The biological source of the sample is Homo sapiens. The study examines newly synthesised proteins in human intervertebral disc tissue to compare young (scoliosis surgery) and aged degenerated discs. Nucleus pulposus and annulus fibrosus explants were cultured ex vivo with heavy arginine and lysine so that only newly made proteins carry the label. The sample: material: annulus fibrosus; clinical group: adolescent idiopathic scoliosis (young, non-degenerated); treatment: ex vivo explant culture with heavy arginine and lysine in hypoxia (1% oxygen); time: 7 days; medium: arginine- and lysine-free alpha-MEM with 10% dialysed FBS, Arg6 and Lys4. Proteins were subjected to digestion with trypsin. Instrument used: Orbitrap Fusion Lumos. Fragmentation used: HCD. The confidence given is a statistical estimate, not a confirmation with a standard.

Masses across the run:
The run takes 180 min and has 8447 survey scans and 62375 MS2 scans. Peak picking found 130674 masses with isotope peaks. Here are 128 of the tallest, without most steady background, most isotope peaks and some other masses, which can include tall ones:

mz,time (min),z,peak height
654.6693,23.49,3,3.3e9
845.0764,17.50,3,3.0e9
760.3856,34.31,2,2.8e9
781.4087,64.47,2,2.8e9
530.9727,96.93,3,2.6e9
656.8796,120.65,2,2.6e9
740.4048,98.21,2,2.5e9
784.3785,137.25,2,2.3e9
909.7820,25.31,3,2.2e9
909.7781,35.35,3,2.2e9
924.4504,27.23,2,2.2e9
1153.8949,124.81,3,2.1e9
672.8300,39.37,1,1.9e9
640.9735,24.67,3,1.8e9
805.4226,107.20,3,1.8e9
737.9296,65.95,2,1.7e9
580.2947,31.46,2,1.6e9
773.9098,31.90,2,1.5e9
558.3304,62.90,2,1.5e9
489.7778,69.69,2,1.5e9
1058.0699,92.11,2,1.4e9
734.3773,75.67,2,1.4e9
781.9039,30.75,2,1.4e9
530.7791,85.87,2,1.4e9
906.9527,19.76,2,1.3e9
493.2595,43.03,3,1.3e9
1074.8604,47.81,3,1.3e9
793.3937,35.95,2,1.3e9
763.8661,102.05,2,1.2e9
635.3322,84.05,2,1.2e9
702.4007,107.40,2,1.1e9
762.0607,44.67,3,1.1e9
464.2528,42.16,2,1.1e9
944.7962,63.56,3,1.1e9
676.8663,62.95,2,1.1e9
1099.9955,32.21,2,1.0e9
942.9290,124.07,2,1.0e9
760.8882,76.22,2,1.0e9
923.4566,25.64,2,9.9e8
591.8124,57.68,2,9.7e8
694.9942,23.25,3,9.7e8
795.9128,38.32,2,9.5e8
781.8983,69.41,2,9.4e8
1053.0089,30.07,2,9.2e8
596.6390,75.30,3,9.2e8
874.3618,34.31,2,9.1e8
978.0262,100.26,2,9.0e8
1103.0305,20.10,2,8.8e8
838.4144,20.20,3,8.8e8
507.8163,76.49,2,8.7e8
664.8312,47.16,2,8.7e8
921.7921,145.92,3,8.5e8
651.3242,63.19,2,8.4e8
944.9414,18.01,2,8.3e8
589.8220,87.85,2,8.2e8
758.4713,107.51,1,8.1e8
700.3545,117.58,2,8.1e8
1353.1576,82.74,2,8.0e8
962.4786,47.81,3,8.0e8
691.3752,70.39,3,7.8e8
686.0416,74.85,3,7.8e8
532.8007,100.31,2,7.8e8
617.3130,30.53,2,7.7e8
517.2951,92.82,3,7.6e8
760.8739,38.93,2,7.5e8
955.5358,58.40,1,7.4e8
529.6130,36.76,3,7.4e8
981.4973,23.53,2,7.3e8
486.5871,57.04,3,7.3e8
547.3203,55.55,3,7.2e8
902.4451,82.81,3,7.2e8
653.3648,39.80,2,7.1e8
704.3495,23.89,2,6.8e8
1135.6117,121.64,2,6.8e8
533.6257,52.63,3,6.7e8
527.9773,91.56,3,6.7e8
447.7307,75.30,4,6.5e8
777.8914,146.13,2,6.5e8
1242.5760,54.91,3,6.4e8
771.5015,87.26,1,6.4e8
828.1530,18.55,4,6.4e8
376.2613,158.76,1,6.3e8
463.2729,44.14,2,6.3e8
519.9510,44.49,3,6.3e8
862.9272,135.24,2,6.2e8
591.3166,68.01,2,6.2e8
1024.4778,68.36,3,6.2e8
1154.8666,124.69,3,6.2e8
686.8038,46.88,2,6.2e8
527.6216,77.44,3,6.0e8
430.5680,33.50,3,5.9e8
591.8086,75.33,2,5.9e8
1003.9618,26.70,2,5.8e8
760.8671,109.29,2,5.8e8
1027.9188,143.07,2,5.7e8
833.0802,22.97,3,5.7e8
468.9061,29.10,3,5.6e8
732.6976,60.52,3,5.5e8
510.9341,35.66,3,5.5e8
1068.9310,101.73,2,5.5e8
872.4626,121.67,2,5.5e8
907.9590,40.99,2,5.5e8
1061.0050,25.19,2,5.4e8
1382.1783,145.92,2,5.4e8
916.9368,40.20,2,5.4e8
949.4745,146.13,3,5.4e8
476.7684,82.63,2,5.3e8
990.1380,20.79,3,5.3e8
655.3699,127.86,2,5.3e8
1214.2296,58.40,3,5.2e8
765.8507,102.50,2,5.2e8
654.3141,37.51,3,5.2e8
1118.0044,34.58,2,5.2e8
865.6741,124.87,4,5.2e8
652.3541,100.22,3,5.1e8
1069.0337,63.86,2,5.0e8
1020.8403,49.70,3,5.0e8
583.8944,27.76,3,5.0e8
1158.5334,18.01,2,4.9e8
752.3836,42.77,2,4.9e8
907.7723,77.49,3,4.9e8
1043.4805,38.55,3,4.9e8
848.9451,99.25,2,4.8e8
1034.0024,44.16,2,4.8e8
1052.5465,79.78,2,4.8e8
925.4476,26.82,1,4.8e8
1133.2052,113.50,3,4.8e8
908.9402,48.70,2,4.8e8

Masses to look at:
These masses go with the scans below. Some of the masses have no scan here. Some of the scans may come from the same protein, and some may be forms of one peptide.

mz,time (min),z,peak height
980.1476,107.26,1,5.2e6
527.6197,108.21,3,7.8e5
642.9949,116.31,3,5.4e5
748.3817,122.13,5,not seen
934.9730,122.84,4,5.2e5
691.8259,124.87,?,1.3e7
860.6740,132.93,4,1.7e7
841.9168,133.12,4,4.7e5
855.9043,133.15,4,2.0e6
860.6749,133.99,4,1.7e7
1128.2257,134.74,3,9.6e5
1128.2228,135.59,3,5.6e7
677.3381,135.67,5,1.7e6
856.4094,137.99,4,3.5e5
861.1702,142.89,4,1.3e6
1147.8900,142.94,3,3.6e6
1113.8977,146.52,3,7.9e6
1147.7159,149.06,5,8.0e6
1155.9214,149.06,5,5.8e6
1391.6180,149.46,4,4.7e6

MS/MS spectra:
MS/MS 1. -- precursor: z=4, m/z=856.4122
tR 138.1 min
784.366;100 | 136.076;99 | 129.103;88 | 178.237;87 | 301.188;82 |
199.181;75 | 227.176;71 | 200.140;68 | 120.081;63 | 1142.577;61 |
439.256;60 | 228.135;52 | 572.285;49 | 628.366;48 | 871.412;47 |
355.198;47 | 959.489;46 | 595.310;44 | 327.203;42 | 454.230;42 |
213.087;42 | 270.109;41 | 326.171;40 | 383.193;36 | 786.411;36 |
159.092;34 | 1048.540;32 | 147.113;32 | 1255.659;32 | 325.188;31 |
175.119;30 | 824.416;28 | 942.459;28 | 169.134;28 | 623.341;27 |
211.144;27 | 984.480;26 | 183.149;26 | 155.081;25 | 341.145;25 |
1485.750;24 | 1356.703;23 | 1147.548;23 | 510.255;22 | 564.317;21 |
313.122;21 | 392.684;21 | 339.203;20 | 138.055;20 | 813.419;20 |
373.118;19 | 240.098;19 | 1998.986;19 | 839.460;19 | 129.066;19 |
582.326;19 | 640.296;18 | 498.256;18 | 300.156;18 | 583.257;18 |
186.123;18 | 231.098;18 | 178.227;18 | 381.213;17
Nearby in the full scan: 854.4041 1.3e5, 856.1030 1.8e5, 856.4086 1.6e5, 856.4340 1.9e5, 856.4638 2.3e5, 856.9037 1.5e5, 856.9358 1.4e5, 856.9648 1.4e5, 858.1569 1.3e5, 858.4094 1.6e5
Putative peptide: KVPDGLPSALEQLYM(ox)EHNNVYTVPDSYFR + an aluminium ion in place of three protons (+23.958 Da) (site open) (20%); else KVPDGLP(ox)SALEQLYMEHNNVYTVPDSYFR + an aluminium ion in place of three protons (+23.958 Da) (site open) (10%); else KVP(ox)DGLPSALEQLYMEHNNVYTVPDSYFR plus an aluminium ion in place of three protons (+23.958 Da), site not determined (10%)
Source protein: Fibromodulin (FMOD, Q06828), if the peptide is right
Labelled peaks (best match): 120.081 (imm F), 136.076 (imm Y), 175.119 (y_1), 211.144 (b_2-NH3), 392.684 (y_6^2), 572.285 (y_4), 784.366 (y_6), 984.480 (y_8), 1147.548 (y_9)

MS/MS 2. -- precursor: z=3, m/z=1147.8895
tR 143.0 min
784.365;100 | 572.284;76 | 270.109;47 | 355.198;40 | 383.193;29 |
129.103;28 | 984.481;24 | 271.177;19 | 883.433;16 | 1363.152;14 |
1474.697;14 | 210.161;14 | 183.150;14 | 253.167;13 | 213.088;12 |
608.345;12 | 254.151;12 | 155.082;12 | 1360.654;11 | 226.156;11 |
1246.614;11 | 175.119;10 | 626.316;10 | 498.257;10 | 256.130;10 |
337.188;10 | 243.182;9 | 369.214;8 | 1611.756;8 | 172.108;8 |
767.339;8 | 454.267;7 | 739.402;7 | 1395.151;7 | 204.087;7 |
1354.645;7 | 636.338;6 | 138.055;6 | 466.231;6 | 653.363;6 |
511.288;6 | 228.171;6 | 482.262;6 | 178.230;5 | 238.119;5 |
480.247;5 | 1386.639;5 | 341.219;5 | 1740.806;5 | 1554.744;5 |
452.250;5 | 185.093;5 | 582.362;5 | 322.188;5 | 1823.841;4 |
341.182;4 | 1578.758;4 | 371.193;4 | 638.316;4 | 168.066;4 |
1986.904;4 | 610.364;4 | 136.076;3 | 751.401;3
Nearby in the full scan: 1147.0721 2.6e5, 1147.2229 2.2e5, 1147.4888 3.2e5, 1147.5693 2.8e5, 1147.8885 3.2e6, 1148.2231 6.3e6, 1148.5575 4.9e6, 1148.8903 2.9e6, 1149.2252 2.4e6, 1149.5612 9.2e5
Putative peptide: (carb)-KVPDGLPSALEQLYM(ox)EHNNVYTVPDSYFR (85%); else (carb)-KVPDGLP(ox)SALEQLYMEHNNVYTVPDSYFR (5%)
Source protein: Fibromodulin (FMOD, Q06828)
Labelled peaks (best match): 136.076 (imm Y), 172.108 (b_1), 175.119 (y_1), 185.093 (PS internal), 213.088 (PD internal), 238.119 (PSA-H2O internal), 243.182 (a_2), 253.167 (b_2-H2O), 254.151 (b_2-NH3), 256.130 (PSA internal), 270.109 (PDG internal), 271.177 (b_2), 322.188 (y_2), 355.198 (GLPS internal), 369.214 (LPSA internal), 371.193 (LEQ internal), 383.193 (PDGL internal), 466.231 (b_4-NH3), 480.247 (PDGLP internal), 498.257 (PSALE internal), 511.288 (b_10^2), 572.284 (y_4), 626.316 (PSALEQ internal), 636.338 (b_6-NH3), 653.363 (b_6), 767.339 (y_6-NH3), 784.365 (y_6), 883.433 (y_7), 984.481 (y_8), 1246.614 (y_10), 1360.654 (y_11), 1363.152 (y_23-CH4SO^2), 1386.639 (y_23-NH3^2), 1395.151 (y_23^2), 1474.697 (y_12), 1611.756 (y_13), 1740.806 (y_14), 1823.841 (y_15-CH4SO), 1986.904 (y_16-CH4SO)

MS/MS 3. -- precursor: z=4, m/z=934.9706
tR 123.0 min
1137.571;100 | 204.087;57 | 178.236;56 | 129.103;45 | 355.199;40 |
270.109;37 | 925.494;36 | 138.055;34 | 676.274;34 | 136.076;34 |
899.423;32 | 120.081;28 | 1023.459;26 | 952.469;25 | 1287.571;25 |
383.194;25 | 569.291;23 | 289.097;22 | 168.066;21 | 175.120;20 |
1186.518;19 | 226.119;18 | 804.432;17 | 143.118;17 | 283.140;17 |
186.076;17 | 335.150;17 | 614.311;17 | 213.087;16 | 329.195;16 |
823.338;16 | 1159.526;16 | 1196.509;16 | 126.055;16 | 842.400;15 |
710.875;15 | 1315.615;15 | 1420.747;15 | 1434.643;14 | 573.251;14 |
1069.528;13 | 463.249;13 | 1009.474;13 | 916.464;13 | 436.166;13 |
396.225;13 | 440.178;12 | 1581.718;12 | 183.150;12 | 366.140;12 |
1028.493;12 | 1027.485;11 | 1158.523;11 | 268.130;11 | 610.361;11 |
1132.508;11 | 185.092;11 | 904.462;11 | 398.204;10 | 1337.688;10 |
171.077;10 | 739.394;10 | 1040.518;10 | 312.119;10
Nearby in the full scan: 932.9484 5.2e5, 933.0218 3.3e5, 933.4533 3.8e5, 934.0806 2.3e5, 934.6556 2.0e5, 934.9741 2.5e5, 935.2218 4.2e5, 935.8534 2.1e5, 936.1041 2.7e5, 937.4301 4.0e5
Putative peptide: KVPDGLPSALEQLYMEHNNVYTVPDSYFRGAPK as its M+1 isotope (30%); else KVPDGLPSALEQLYMEHNN(deam)VYTVPDSYFRGAPK (15%); else KVPDGLPSALEQLYMEHN(deam)NVYTVPDSYFRGAPK (5%); else KVPDGLPSALEQ(deam)LYMEHNNVYTVPDSYFRGAPK (5%)
Source protein: Fibromodulin (FMOD, Q06828), if the peptide is right
Labelled peaks (best match): 120.081 (imm F), 129.103 (y_1-H2O), 136.076 (imm Y), 226.119 (GAP internal), 270.109 (PDG internal), 355.199 (y_4-NH3), 383.194 (PDGL internal), 463.249 (y_8^2), 569.291 (y_10^2), 610.361 (b_6), 925.494 (y_8), 1040.518 (y_9), 1137.571 (y_10), 1337.688 (y_12)

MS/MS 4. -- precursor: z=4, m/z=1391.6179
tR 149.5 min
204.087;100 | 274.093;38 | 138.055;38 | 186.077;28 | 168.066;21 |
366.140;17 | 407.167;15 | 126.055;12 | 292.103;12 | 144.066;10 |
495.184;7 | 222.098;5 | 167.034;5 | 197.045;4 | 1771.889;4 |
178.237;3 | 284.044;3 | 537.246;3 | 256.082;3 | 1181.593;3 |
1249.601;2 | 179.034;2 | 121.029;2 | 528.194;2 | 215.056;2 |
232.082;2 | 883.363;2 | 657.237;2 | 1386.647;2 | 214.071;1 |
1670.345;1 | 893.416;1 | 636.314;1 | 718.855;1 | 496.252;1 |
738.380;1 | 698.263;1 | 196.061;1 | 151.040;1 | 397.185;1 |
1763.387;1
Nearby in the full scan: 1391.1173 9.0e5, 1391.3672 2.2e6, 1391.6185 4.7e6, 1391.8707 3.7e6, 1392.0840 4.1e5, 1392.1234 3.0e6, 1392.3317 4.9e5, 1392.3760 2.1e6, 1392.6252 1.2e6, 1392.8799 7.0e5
Putative peptide: VPNNALEGLENLTALYLQHNEIQEVGSSMR carrying about 2223 Da of N-glycan of unsettled composition, taking the precursor as the M+1 isotope peak (90%)
Source protein: Fibromodulin (FMOD, Q06828)
Labelled peaks: 138.055 (HexNAc fragment oxonium), 144.066 (HexNAc fragment oxonium), 168.066 (HexNAc-2H2O oxonium), 186.077 (HexNAc-H2O oxonium), 204.087 (HexNAc oxonium), 366.140 (HexHexNAc oxonium), 397.185 (PNNA internal), 496.252 (b_5), 528.194 (Hex2HexNAc oxonium), 537.246 (y_5), 636.314 (y_6), 738.380 (b_7), 893.416 (y_8), 1181.593 (Y1^3), 1386.647 (y_12), 1670.345 (Y0^2), 1771.889 (Y1^2)

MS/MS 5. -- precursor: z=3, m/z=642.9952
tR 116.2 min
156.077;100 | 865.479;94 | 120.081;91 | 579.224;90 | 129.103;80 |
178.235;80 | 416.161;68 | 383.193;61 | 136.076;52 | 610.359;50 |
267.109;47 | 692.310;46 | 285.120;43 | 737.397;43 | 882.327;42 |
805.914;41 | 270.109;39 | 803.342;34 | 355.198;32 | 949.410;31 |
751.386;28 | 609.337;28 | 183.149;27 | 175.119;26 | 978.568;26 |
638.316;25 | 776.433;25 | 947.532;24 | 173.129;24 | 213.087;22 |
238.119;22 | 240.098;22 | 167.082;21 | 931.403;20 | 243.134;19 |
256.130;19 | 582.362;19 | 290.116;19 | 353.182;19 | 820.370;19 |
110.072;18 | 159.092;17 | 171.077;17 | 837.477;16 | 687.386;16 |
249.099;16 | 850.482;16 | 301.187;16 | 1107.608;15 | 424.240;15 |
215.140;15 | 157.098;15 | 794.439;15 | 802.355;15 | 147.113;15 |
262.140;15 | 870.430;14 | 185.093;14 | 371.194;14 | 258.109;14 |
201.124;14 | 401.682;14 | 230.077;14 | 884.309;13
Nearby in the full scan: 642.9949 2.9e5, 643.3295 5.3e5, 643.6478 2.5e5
Putative peptide: KVPDGLPSALEQLYMEH (99%)
Source protein: Fibromodulin (FMOD, Q06828)
Labelled peaks: 110.072 (imm H), 136.076 (imm Y), 156.077 (y_1), 157.098 (PS-CO internal), 167.082 (PS-H2O internal), 185.093 (PS internal), 213.087 (PD internal), 215.140 (LE-CO internal), 238.119 (PSA-H2O internal), 240.098 (EQ-H2O internal), 243.134 (LE internal), 256.130 (PSA internal), 258.109 (EQ internal), 267.109 (y_2-H2O), 270.109 (PDG internal), 285.120 (y_2), 290.116 (y_4^2), 353.182 (LEQ-H2O internal), 355.198 (GLPS internal), 371.194 (LEQ internal), 383.193 (PDGL internal), 401.682 (y_6-H2O^2), 416.161 (y_3), 424.240 (b_9-H2O^2), 579.224 (y_4), 582.362 (a_6), 609.337 (b_12-H2O^2), 610.359 (b_6), 692.310 (y_5), 776.433 (b_8-H2O), 794.439 (b_8), 802.355 (y_6-H2O), 803.342 (y_6-NH3), 820.370 (y_6), 865.479 (b_9), 931.403 (y_7-H2O), 949.410 (y_7), 978.568 (b_10), 1107.608 (b_11)

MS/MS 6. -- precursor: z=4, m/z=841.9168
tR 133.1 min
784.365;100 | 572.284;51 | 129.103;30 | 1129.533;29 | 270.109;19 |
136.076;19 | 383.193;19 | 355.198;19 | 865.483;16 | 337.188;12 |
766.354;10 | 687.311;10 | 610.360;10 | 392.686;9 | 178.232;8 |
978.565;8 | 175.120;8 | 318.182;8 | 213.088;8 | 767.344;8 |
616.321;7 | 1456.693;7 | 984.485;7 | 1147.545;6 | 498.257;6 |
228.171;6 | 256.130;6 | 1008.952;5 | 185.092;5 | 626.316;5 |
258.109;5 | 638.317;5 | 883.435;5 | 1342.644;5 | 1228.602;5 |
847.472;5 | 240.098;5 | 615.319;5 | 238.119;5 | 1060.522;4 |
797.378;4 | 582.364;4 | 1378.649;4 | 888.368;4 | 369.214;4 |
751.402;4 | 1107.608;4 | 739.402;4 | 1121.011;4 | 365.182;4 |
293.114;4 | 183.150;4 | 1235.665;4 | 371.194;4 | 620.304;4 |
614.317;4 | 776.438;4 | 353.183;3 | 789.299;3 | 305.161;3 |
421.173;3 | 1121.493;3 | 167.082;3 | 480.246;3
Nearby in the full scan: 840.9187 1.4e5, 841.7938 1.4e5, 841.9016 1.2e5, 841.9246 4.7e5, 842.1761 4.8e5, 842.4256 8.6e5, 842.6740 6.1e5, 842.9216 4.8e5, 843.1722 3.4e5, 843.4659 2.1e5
Putative peptide: no confident match

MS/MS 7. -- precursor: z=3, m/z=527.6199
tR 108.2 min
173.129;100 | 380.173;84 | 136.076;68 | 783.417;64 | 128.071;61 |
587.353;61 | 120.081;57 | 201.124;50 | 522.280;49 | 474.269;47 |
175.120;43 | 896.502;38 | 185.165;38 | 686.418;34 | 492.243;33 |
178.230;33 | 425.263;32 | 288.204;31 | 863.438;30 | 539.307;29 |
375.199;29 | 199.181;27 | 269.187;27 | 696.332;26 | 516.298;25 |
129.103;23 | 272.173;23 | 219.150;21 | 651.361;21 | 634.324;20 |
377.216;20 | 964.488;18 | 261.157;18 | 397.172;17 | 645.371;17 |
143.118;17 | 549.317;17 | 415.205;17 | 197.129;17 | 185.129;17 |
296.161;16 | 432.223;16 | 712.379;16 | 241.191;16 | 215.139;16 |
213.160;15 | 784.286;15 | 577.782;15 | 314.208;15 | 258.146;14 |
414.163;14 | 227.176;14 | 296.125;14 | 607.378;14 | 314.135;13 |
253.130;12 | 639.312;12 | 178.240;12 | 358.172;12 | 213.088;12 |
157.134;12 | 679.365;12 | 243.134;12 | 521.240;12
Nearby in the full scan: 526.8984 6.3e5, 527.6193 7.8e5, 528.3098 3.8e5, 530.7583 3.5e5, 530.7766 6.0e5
Putative peptide: SLILLDLSYNHLR with an aluminium ion in place of three protons (+23.958 Da); the site is not settled (90%)
Source protein: Fibromodulin (FMOD, Q06828)
Labelled peaks: 136.076 (imm Y), 173.129 (a_2), 175.120 (y_1), 201.124 (b_2), 288.204 (y_2), 314.208 (b_3), 425.263 (y_3), 521.240 (y_8^2), 522.280 (y_4-NH3), 539.307 (y_4), 577.782 (y_9^2), 634.324 (y_10^2), 679.365 (b_6)

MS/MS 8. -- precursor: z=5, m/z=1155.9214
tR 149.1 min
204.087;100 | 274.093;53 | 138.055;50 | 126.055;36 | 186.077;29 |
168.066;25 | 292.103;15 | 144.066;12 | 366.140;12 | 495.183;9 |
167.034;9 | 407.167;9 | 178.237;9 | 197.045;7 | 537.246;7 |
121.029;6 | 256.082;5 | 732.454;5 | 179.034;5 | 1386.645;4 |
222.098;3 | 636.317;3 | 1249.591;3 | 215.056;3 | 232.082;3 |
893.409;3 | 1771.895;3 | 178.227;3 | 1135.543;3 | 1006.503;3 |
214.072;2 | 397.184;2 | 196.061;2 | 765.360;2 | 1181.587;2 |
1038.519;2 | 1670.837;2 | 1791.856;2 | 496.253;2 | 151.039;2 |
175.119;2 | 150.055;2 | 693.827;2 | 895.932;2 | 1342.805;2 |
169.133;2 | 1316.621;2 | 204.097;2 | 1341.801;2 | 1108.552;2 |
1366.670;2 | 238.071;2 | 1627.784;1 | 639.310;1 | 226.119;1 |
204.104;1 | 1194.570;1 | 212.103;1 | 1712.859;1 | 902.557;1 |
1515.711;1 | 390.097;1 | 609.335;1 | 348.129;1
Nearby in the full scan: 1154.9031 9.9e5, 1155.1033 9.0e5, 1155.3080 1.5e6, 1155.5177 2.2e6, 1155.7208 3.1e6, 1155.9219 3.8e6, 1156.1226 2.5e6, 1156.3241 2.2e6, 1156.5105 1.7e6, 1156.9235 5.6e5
Putative peptide: no confident match

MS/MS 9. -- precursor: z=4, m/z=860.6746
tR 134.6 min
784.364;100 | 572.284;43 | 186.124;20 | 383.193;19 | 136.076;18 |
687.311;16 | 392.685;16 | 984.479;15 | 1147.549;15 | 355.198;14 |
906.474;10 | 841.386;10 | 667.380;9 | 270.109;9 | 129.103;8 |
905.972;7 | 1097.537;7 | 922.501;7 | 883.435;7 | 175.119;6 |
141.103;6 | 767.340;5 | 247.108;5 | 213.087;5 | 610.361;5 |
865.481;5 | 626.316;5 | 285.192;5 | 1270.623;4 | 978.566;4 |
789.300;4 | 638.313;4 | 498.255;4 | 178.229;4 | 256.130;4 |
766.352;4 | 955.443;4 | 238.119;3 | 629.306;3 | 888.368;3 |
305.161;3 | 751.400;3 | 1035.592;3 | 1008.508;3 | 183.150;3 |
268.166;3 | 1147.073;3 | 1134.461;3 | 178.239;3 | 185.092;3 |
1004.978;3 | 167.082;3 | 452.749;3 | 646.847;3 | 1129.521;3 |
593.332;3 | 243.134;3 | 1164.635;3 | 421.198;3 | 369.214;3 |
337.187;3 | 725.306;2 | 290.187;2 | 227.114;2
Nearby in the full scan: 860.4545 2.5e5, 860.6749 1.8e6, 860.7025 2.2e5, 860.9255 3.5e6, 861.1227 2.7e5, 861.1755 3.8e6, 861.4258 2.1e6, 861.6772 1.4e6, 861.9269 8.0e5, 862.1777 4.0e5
Putative peptide: (cam)-KVPDGLPSALEQLYMEHNNVYTVPDSYFR (35%)
Source protein: Fibromodulin (FMOD, Q06828), if the peptide is right
Labelled peaks: 136.076 (imm Y), 167.082 (PS-H2O internal), 175.119 (y_1), 185.092 (PS internal), 186.124 (b_1), 213.087 (PD internal), 238.119 (PSA-H2O internal), 243.134 (LE internal), 256.130 (PSA internal), 268.166 (b_2-NH3), 270.109 (PDG internal), 285.192 (b_2), 305.161 (y_2-NH3), 355.198 (GLPS internal), 369.214 (LPSA internal), 383.193 (PDGL internal), 392.685 (y_6^2), 452.749 (b_9-H2O^2), 498.255 (PSALE internal), 572.284 (y_4), 626.316 (PSALEQ internal), 646.847 (b_12^2), 667.380 (b_6), 687.311 (y_5), 766.352 (y_6-H2O), 767.340 (y_6-NH3), 784.364 (y_6), 883.435 (y_7), 922.501 (b_9), 984.479 (y_8), 1035.592 (b_10), 1097.537 (b_19^2), 1147.073 (b_20^2), 1147.549 (y_9), 1164.635 (b_11), 1270.623 (b_22-NH3^2)

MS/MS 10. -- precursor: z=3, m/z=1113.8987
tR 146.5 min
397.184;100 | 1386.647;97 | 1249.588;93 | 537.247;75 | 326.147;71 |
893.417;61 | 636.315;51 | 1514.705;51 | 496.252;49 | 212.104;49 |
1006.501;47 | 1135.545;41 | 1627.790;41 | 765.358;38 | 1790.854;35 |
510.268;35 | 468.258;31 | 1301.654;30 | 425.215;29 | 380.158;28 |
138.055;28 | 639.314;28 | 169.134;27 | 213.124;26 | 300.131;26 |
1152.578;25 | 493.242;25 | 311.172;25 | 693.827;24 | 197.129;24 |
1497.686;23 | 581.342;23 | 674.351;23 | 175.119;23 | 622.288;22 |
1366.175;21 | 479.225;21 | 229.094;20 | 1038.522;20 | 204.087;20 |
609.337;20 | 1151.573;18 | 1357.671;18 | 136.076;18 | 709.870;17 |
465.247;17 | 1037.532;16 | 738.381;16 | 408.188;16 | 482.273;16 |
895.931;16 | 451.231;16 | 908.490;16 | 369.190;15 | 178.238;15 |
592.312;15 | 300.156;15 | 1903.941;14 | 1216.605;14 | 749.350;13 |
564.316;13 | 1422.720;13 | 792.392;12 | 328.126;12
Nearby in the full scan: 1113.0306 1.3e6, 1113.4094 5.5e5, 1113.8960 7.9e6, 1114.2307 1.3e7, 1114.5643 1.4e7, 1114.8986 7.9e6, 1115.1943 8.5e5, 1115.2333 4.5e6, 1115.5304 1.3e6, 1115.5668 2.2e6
Putative peptide: VPNNALEGLENLTALYLQHNEIQEVGSSMR (99%)
Source protein: Fibromodulin (FMOD, Q06828)
Labelled peaks: 136.076 (imm Y), 169.134 (a_2), 175.119 (y_1), 197.129 (b_2), 212.104 (PN internal), 229.094 (NN internal), 300.131 (NNA internal), 300.156 (LEG internal), 311.172 (b_3), 326.147 (PNN internal), 397.184 (PNNA internal), 408.188 (b_4-NH3), 425.215 (b_4), 468.258 (a_5), 479.225 (b_5-NH3), 496.252 (b_5), 510.268 (PNNAL internal), 537.247 (y_5), 581.342 (a_6), 592.312 (b_6-NH3), 609.337 (b_6), 636.315 (y_6), 639.314 (PNNALE internal), 693.827 (y_12^2), 738.381 (b_7), 749.350 (y_13-NH3^2), 765.358 (y_7), 893.417 (y_8), 895.931 (y_15^2), 908.490 (b_9), 1006.501 (y_9), 1037.532 (b_10), 1038.522 (y_18^2), 1135.545 (y_10), 1151.573 (b_11), 1152.578 (b_11 isotope), 1216.605 (y_21^2), 1249.588 (y_11), 1301.654 (y_23^2), 1357.671 (y_24-NH3^2), 1366.175 (y_24^2), 1386.647 (y_12), 1422.720 (y_25^2), 1497.686 (y_13-NH3), 1514.705 (y_13), 1627.790 (y_14), 1790.854 (y_15), 1903.941 (y_16)

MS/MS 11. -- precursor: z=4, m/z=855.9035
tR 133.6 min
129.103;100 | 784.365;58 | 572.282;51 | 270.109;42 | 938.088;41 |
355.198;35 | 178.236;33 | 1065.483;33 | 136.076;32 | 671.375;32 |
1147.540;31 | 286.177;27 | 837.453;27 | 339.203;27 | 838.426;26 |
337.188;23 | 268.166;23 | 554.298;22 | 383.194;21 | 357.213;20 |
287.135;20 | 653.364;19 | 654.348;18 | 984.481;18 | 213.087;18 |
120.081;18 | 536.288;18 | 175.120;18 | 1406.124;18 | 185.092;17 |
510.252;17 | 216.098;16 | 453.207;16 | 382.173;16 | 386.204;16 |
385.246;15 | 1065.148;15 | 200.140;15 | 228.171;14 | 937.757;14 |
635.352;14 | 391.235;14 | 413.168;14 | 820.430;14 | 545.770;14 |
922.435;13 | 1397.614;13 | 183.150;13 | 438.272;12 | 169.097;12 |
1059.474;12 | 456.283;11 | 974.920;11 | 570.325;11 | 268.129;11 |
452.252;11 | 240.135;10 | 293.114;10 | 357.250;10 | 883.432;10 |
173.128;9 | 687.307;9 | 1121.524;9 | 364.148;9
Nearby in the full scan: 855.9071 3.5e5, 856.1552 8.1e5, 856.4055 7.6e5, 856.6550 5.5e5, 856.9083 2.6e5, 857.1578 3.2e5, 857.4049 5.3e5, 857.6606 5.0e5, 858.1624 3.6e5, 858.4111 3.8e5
Putative peptide: KVPDGLPSALEQLYMEHNNVYTVPDSYFR, carrying a calcium ion in place of two protons (+37.947 Da) at an undetermined site (40%)
Source protein: Fibromodulin (FMOD, Q06828), if the peptide is right
Labelled peaks: 120.081 (imm F), 136.076 (imm Y), 175.120 (y_1), 228.171 (b_2), 240.135 (b_5-H2O^2), 268.166 (GLP internal), 270.109 (PDG internal), 355.198 (GLPS internal), 383.194 (PDGL internal), 572.282 (y_4), 687.307 (y_5), 784.365 (y_6), 883.432 (y_7), 937.757 (y_23^3), 938.088 (y_23^3 isotope), 984.481 (y_8), 1065.148 (y_27^3), 1065.483 (y_27^3 isotope), 1147.540 (y_9), 1397.614 (y_23-NH3^2), 1406.124 (y_23^2)

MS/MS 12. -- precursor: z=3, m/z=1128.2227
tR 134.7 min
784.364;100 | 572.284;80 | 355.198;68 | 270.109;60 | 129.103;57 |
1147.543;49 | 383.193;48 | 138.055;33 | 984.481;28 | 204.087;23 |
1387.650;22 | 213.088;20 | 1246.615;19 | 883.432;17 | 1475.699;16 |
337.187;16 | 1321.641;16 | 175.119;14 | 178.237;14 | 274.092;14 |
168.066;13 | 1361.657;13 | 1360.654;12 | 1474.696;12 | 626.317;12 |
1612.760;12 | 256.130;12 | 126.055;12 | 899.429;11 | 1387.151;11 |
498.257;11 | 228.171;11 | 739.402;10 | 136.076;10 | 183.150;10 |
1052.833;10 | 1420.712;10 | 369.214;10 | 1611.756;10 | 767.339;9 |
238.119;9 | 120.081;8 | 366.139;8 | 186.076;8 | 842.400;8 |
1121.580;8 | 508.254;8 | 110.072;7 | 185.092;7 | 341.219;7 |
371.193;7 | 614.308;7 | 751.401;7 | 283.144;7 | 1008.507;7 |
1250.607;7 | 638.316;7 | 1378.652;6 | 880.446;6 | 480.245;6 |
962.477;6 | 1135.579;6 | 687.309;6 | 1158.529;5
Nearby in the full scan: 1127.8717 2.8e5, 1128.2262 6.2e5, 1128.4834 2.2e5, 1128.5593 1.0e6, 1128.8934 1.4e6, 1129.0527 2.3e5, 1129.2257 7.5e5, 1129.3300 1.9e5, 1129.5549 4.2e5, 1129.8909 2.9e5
Against scan 2, this peptide measures about 59.00 Da lighter. Recurring here: that scan's y_4, y_6, y_7, y_8, y_10, y_11, y_12 and y_13.
Putative peptide: KVPDGLPSALEQLYMEHNNVYTVPDSYFR (90%)
Source protein: Fibromodulin (FMOD, Q06828)
Labelled peaks: 110.072 (imm H), 120.081 (imm F), 136.076 (imm Y), 175.119 (y_1), 228.171 (b_2), 238.119 (PSA-H2O internal), 256.130 (PSA internal), 270.109 (PDG internal), 355.198 (GLPS internal), 369.214 (LPSA internal), 371.193 (LEQ internal), 383.193 (PDGL internal), 480.245 (b_5-NH3), 498.257 (PSALE internal), 572.284 (y_4), 626.317 (PSALEQ internal), 687.309 (y_5), 767.339 (y_6-NH3), 784.364 (y_6), 883.432 (y_7), 984.481 (y_8), 1147.543 (y_9), 1246.615 (y_10), 1250.607 (b_22^2), 1360.654 (y_11), 1361.657 (y_11 isotope), 1387.151 (y_23^2), 1387.650 (y_23^2 isotope), 1474.696 (y_12), 1475.699 (y_12 isotope), 1611.756 (y_13), 1612.760 (y_13 isotope)

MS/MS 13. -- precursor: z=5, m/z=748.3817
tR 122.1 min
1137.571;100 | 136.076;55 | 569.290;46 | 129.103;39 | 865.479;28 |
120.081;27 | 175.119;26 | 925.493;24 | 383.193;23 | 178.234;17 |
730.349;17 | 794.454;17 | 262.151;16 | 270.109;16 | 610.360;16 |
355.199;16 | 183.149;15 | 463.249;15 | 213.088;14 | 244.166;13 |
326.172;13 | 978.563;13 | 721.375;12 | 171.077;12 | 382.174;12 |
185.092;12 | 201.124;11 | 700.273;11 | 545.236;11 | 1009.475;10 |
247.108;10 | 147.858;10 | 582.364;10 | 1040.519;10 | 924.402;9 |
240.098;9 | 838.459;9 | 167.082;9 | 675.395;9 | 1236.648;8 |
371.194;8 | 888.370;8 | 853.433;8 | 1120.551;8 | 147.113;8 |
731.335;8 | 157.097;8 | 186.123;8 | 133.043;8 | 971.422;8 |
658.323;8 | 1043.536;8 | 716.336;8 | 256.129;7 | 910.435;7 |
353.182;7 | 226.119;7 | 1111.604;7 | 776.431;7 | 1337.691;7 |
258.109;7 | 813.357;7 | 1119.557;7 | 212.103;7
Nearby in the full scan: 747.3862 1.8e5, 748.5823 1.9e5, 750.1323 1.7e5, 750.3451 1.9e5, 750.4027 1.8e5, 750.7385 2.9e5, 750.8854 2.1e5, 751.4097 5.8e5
Putative peptide: KVPDGLPSALEQLYMEHNNVYTVPDSYFRGAPK as its M+2 isotope (85%)
Source protein: Fibromodulin (FMOD, Q06828)
Labelled peaks: 120.081 (imm F), 129.103 (y_1-H2O), 136.076 (imm Y), 147.113 (y_1), 157.097 (PS-CO internal), 167.082 (PS-H2O internal), 185.092 (PS internal), 201.124 (TV internal), 213.088 (PD internal), 226.119 (GAP internal), 240.098 (EQ-H2O internal), 244.166 (y_2), 256.129 (PSA internal), 258.109 (EQ internal), 270.109 (PDG internal), 353.182 (LEQ-H2O internal), 355.199 (y_4-NH3), 371.194 (LEQ internal), 383.193 (PDGL internal), 463.249 (y_8^2), 569.290 (y_10^2), 582.364 (a_6), 610.360 (b_6), 675.395 (y_6), 776.431 (b_8-H2O), 838.459 (y_7), 865.479 (b_9), 925.493 (y_8), 978.563 (b_10), 1040.519 (y_9), 1119.557 (y_10-H2O), 1120.551 (y_10-NH3), 1137.571 (y_10), 1236.648 (y_11), 1337.691 (y_12)

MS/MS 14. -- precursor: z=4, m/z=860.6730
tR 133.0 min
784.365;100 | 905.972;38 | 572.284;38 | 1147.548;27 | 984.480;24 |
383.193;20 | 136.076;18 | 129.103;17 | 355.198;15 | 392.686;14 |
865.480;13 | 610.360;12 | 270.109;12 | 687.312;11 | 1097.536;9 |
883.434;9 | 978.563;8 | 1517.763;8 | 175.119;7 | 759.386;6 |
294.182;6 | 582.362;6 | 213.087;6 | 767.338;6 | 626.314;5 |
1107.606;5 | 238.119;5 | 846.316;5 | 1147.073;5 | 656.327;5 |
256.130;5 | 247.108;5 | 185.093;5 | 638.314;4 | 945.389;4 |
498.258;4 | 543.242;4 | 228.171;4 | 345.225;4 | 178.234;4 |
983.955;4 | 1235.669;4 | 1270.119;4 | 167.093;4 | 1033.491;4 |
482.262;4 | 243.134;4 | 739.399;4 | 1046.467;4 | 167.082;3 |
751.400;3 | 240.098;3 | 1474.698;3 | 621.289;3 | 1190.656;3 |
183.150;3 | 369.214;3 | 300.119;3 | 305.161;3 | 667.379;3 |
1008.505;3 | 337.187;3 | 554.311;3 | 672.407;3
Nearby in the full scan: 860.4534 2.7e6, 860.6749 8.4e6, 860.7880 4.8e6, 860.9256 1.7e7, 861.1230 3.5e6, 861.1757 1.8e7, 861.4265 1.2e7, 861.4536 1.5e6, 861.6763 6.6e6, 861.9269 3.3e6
Relative to scan 12, this peptide measures about 57.02 Da heavier. The peaks in common include that scan's y_1, y_4, y_5, y_6, y_7, y_8, y_9 and y_12.
Putative peptide: KVPDGLPSALEQLYMEH(cam)NNVYTVPDSYFR (55%); else KVPDGLPSALEQLYME(cam)HNNVYTVPDSYFR (10%); else KVPDGLPSALEQLYM(cam)EHNNVYTVPDSYFR (10%)
Source protein: Fibromodulin (FMOD, Q06828), if the peptide is right
Labelled peaks (best match): 136.076 (imm Y), 167.082 (PS-H2O internal), 175.119 (y_1), 185.093 (PS internal), 213.087 (PD internal), 228.171 (b_2), 238.119 (PSA-H2O internal), 243.134 (LE internal), 256.130 (PSA internal), 270.109 (PDG internal), 300.119 (PDS internal), 305.161 (y_2-NH3), 355.198 (GLPS internal), 369.214 (LPSA internal), 383.193 (PDGL internal), 392.686 (y_6^2), 498.258 (PSALE internal), 554.311 (b_11^2), 572.284 (y_4), 582.362 (a_6), 610.360 (b_6), 626.314 (PSALEQ internal), 687.312 (y_5), 767.338 (y_6-NH3), 784.365 (y_6), 865.480 (b_9), 883.434 (y_7), 978.563 (b_10), 984.480 (y_8), 1046.467 (y_16^2), 1097.536 (b_19^2), 1107.606 (b_11), 1147.073 (b_20^2), 1147.548 (y_9), 1235.669 (b_12), 1270.119 (b_22-H2O^2), 1474.698 (y_12)

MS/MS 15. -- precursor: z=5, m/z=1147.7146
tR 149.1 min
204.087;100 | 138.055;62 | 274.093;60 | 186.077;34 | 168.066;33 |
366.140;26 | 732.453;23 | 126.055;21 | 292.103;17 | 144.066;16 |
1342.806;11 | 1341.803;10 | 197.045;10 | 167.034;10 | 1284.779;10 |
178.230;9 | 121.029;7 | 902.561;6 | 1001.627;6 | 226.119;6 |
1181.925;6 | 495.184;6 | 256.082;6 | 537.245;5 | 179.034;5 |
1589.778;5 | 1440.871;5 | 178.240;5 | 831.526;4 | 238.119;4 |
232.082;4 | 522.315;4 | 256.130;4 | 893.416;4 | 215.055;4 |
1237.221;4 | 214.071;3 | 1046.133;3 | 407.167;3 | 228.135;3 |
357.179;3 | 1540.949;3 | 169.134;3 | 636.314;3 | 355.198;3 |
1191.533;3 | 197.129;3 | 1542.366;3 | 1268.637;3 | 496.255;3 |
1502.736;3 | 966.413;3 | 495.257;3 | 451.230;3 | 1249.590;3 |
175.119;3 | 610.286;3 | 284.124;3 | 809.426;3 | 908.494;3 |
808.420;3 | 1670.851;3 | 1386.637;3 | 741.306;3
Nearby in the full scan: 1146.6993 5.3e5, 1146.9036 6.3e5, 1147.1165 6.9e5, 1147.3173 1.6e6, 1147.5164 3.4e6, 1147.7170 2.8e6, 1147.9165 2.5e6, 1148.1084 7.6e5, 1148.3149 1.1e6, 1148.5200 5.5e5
Putative peptide: no reliable match

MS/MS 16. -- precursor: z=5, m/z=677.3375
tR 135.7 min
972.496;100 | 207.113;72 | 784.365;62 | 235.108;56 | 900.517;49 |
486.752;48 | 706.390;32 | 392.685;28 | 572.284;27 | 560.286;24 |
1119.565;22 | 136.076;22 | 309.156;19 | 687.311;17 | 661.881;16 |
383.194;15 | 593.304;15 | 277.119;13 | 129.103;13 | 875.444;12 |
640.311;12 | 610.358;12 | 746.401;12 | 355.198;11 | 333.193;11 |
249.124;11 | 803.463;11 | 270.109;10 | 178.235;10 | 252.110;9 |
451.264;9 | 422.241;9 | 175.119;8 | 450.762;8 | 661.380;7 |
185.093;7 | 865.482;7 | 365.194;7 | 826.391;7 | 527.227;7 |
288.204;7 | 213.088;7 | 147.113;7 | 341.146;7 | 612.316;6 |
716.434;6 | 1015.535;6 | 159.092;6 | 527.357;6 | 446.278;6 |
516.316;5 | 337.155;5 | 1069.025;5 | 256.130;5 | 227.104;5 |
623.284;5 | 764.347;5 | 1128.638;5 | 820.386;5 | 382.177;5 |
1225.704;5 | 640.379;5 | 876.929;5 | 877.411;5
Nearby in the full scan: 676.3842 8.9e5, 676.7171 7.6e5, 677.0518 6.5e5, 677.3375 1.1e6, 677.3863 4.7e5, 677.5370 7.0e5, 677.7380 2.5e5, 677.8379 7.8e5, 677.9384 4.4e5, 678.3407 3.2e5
The same neutral mass as scan 12, in a different charge state. Shared peaks include that scan's y_1, y_4, y_5 and y_6.
Putative peptide: KVPDGLPSALEQLYMEHNNVYTVPDSYFR (90%)
Source protein: Fibromodulin (FMOD, Q06828)
Labelled peaks: 136.076 (imm Y), 175.119 (y_1), 256.130 (PSA internal), 270.109 (PDG internal), 355.198 (GLPS internal), 383.194 (PDGL internal), 392.685 (y_6^2), 422.241 (b_4-H2O), 572.284 (y_4), 610.358 (b_6), 687.311 (y_5), 784.365 (y_6), 865.482 (b_9), 1069.025 (b_19^2)
Likely interfering peptide: NHLVEIPPNLPSSLVELR, 3+, precursor 676.38. Ions: 252.110 (b_2), 288.204 (y_2), 365.194 (b_3), 516.316 (y_4), 593.304 (b_5), 706.390 (b_6), 716.434 (y_6), 803.463 (y_7), 900.517 (y_8)

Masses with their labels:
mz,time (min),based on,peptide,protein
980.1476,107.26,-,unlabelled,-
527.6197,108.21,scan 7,SLILLDLSYNHLR with an aluminium ion in place of three protons (+23.958 Da); the site is not settled,FMOD
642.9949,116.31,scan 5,KVPDGLPSALEQLYMEH,FMOD
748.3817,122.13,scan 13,KVPDGLPSALEQLYMEHNNVYTVPDSYFRGAPK as its M+2 isotope,FMOD
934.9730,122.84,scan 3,KVPDGLPSALEQLYMEHNNVYTVPDSYFRGAPK as its M+1 isotope (only a guess),"FMOD, if the peptide is right"
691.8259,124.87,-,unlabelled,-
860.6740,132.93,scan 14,KVPDGLPSALEQLYMEH(cam)NNVYTVPDSYFR (uncertain),"FMOD, if the peptide is right"
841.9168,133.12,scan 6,unlabelled,-
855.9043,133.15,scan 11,KVPDGLPSALEQLYMEHNNVYTVPDSYFR + a calcium ion in place of two protons (+37.947 Da) (site open) (only a guess),"FMOD, if the peptide is right"
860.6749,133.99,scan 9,(cam)-KVPDGLPSALEQLYMEHNNVYTVPDSYFR (only a guess),"FMOD, if the peptide is right"
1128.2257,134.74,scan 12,KVPDGLPSALEQLYMEHNNVYTVPDSYFR,FMOD
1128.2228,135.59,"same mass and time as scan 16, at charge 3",KVPDGLPSALEQLYMEHNNVYTVPDSYFR,FMOD
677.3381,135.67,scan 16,KVPDGLPSALEQLYMEHNNVYTVPDSYFR,FMOD
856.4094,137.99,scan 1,"KVPDGLPSALEQLYM(ox)EHNNVYTVPDSYFR and an aluminium ion in place of three protons (+23.958 Da), position not fixed by the fragments (only a guess)","FMOD, if the peptide is right"
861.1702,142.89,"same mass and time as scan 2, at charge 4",(carb)-KVPDGLPSALEQLYM(ox)EHNNVYTVPDSYFR (site uncertain),FMOD
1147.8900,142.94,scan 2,(carb)-KVPDGLPSALEQLYM(ox)EHNNVYTVPDSYFR (site uncertain),FMOD
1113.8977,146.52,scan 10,VPNNALEGLENLTALYLQHNEIQEVGSSMR,FMOD
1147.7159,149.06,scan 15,unlabelled,-
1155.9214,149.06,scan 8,unlabelled,-
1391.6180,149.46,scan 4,"VPNNALEGLENLTALYLQHNEIQEVGSSMR with an N-glycan of about 2223 Da, composition not settled, taking the precursor as the M+1 isotope peak",FMOD

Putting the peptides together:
- Scans 2, 4, 5, 7, 10, 12, 13 and 16: 5 peptides of Fibromodulin (FMOD, Q06828). These scans cover residues 191-220 and 224-269 of its 376 residues. Scans 1, 3, 9, 11 and 14 may belong here too.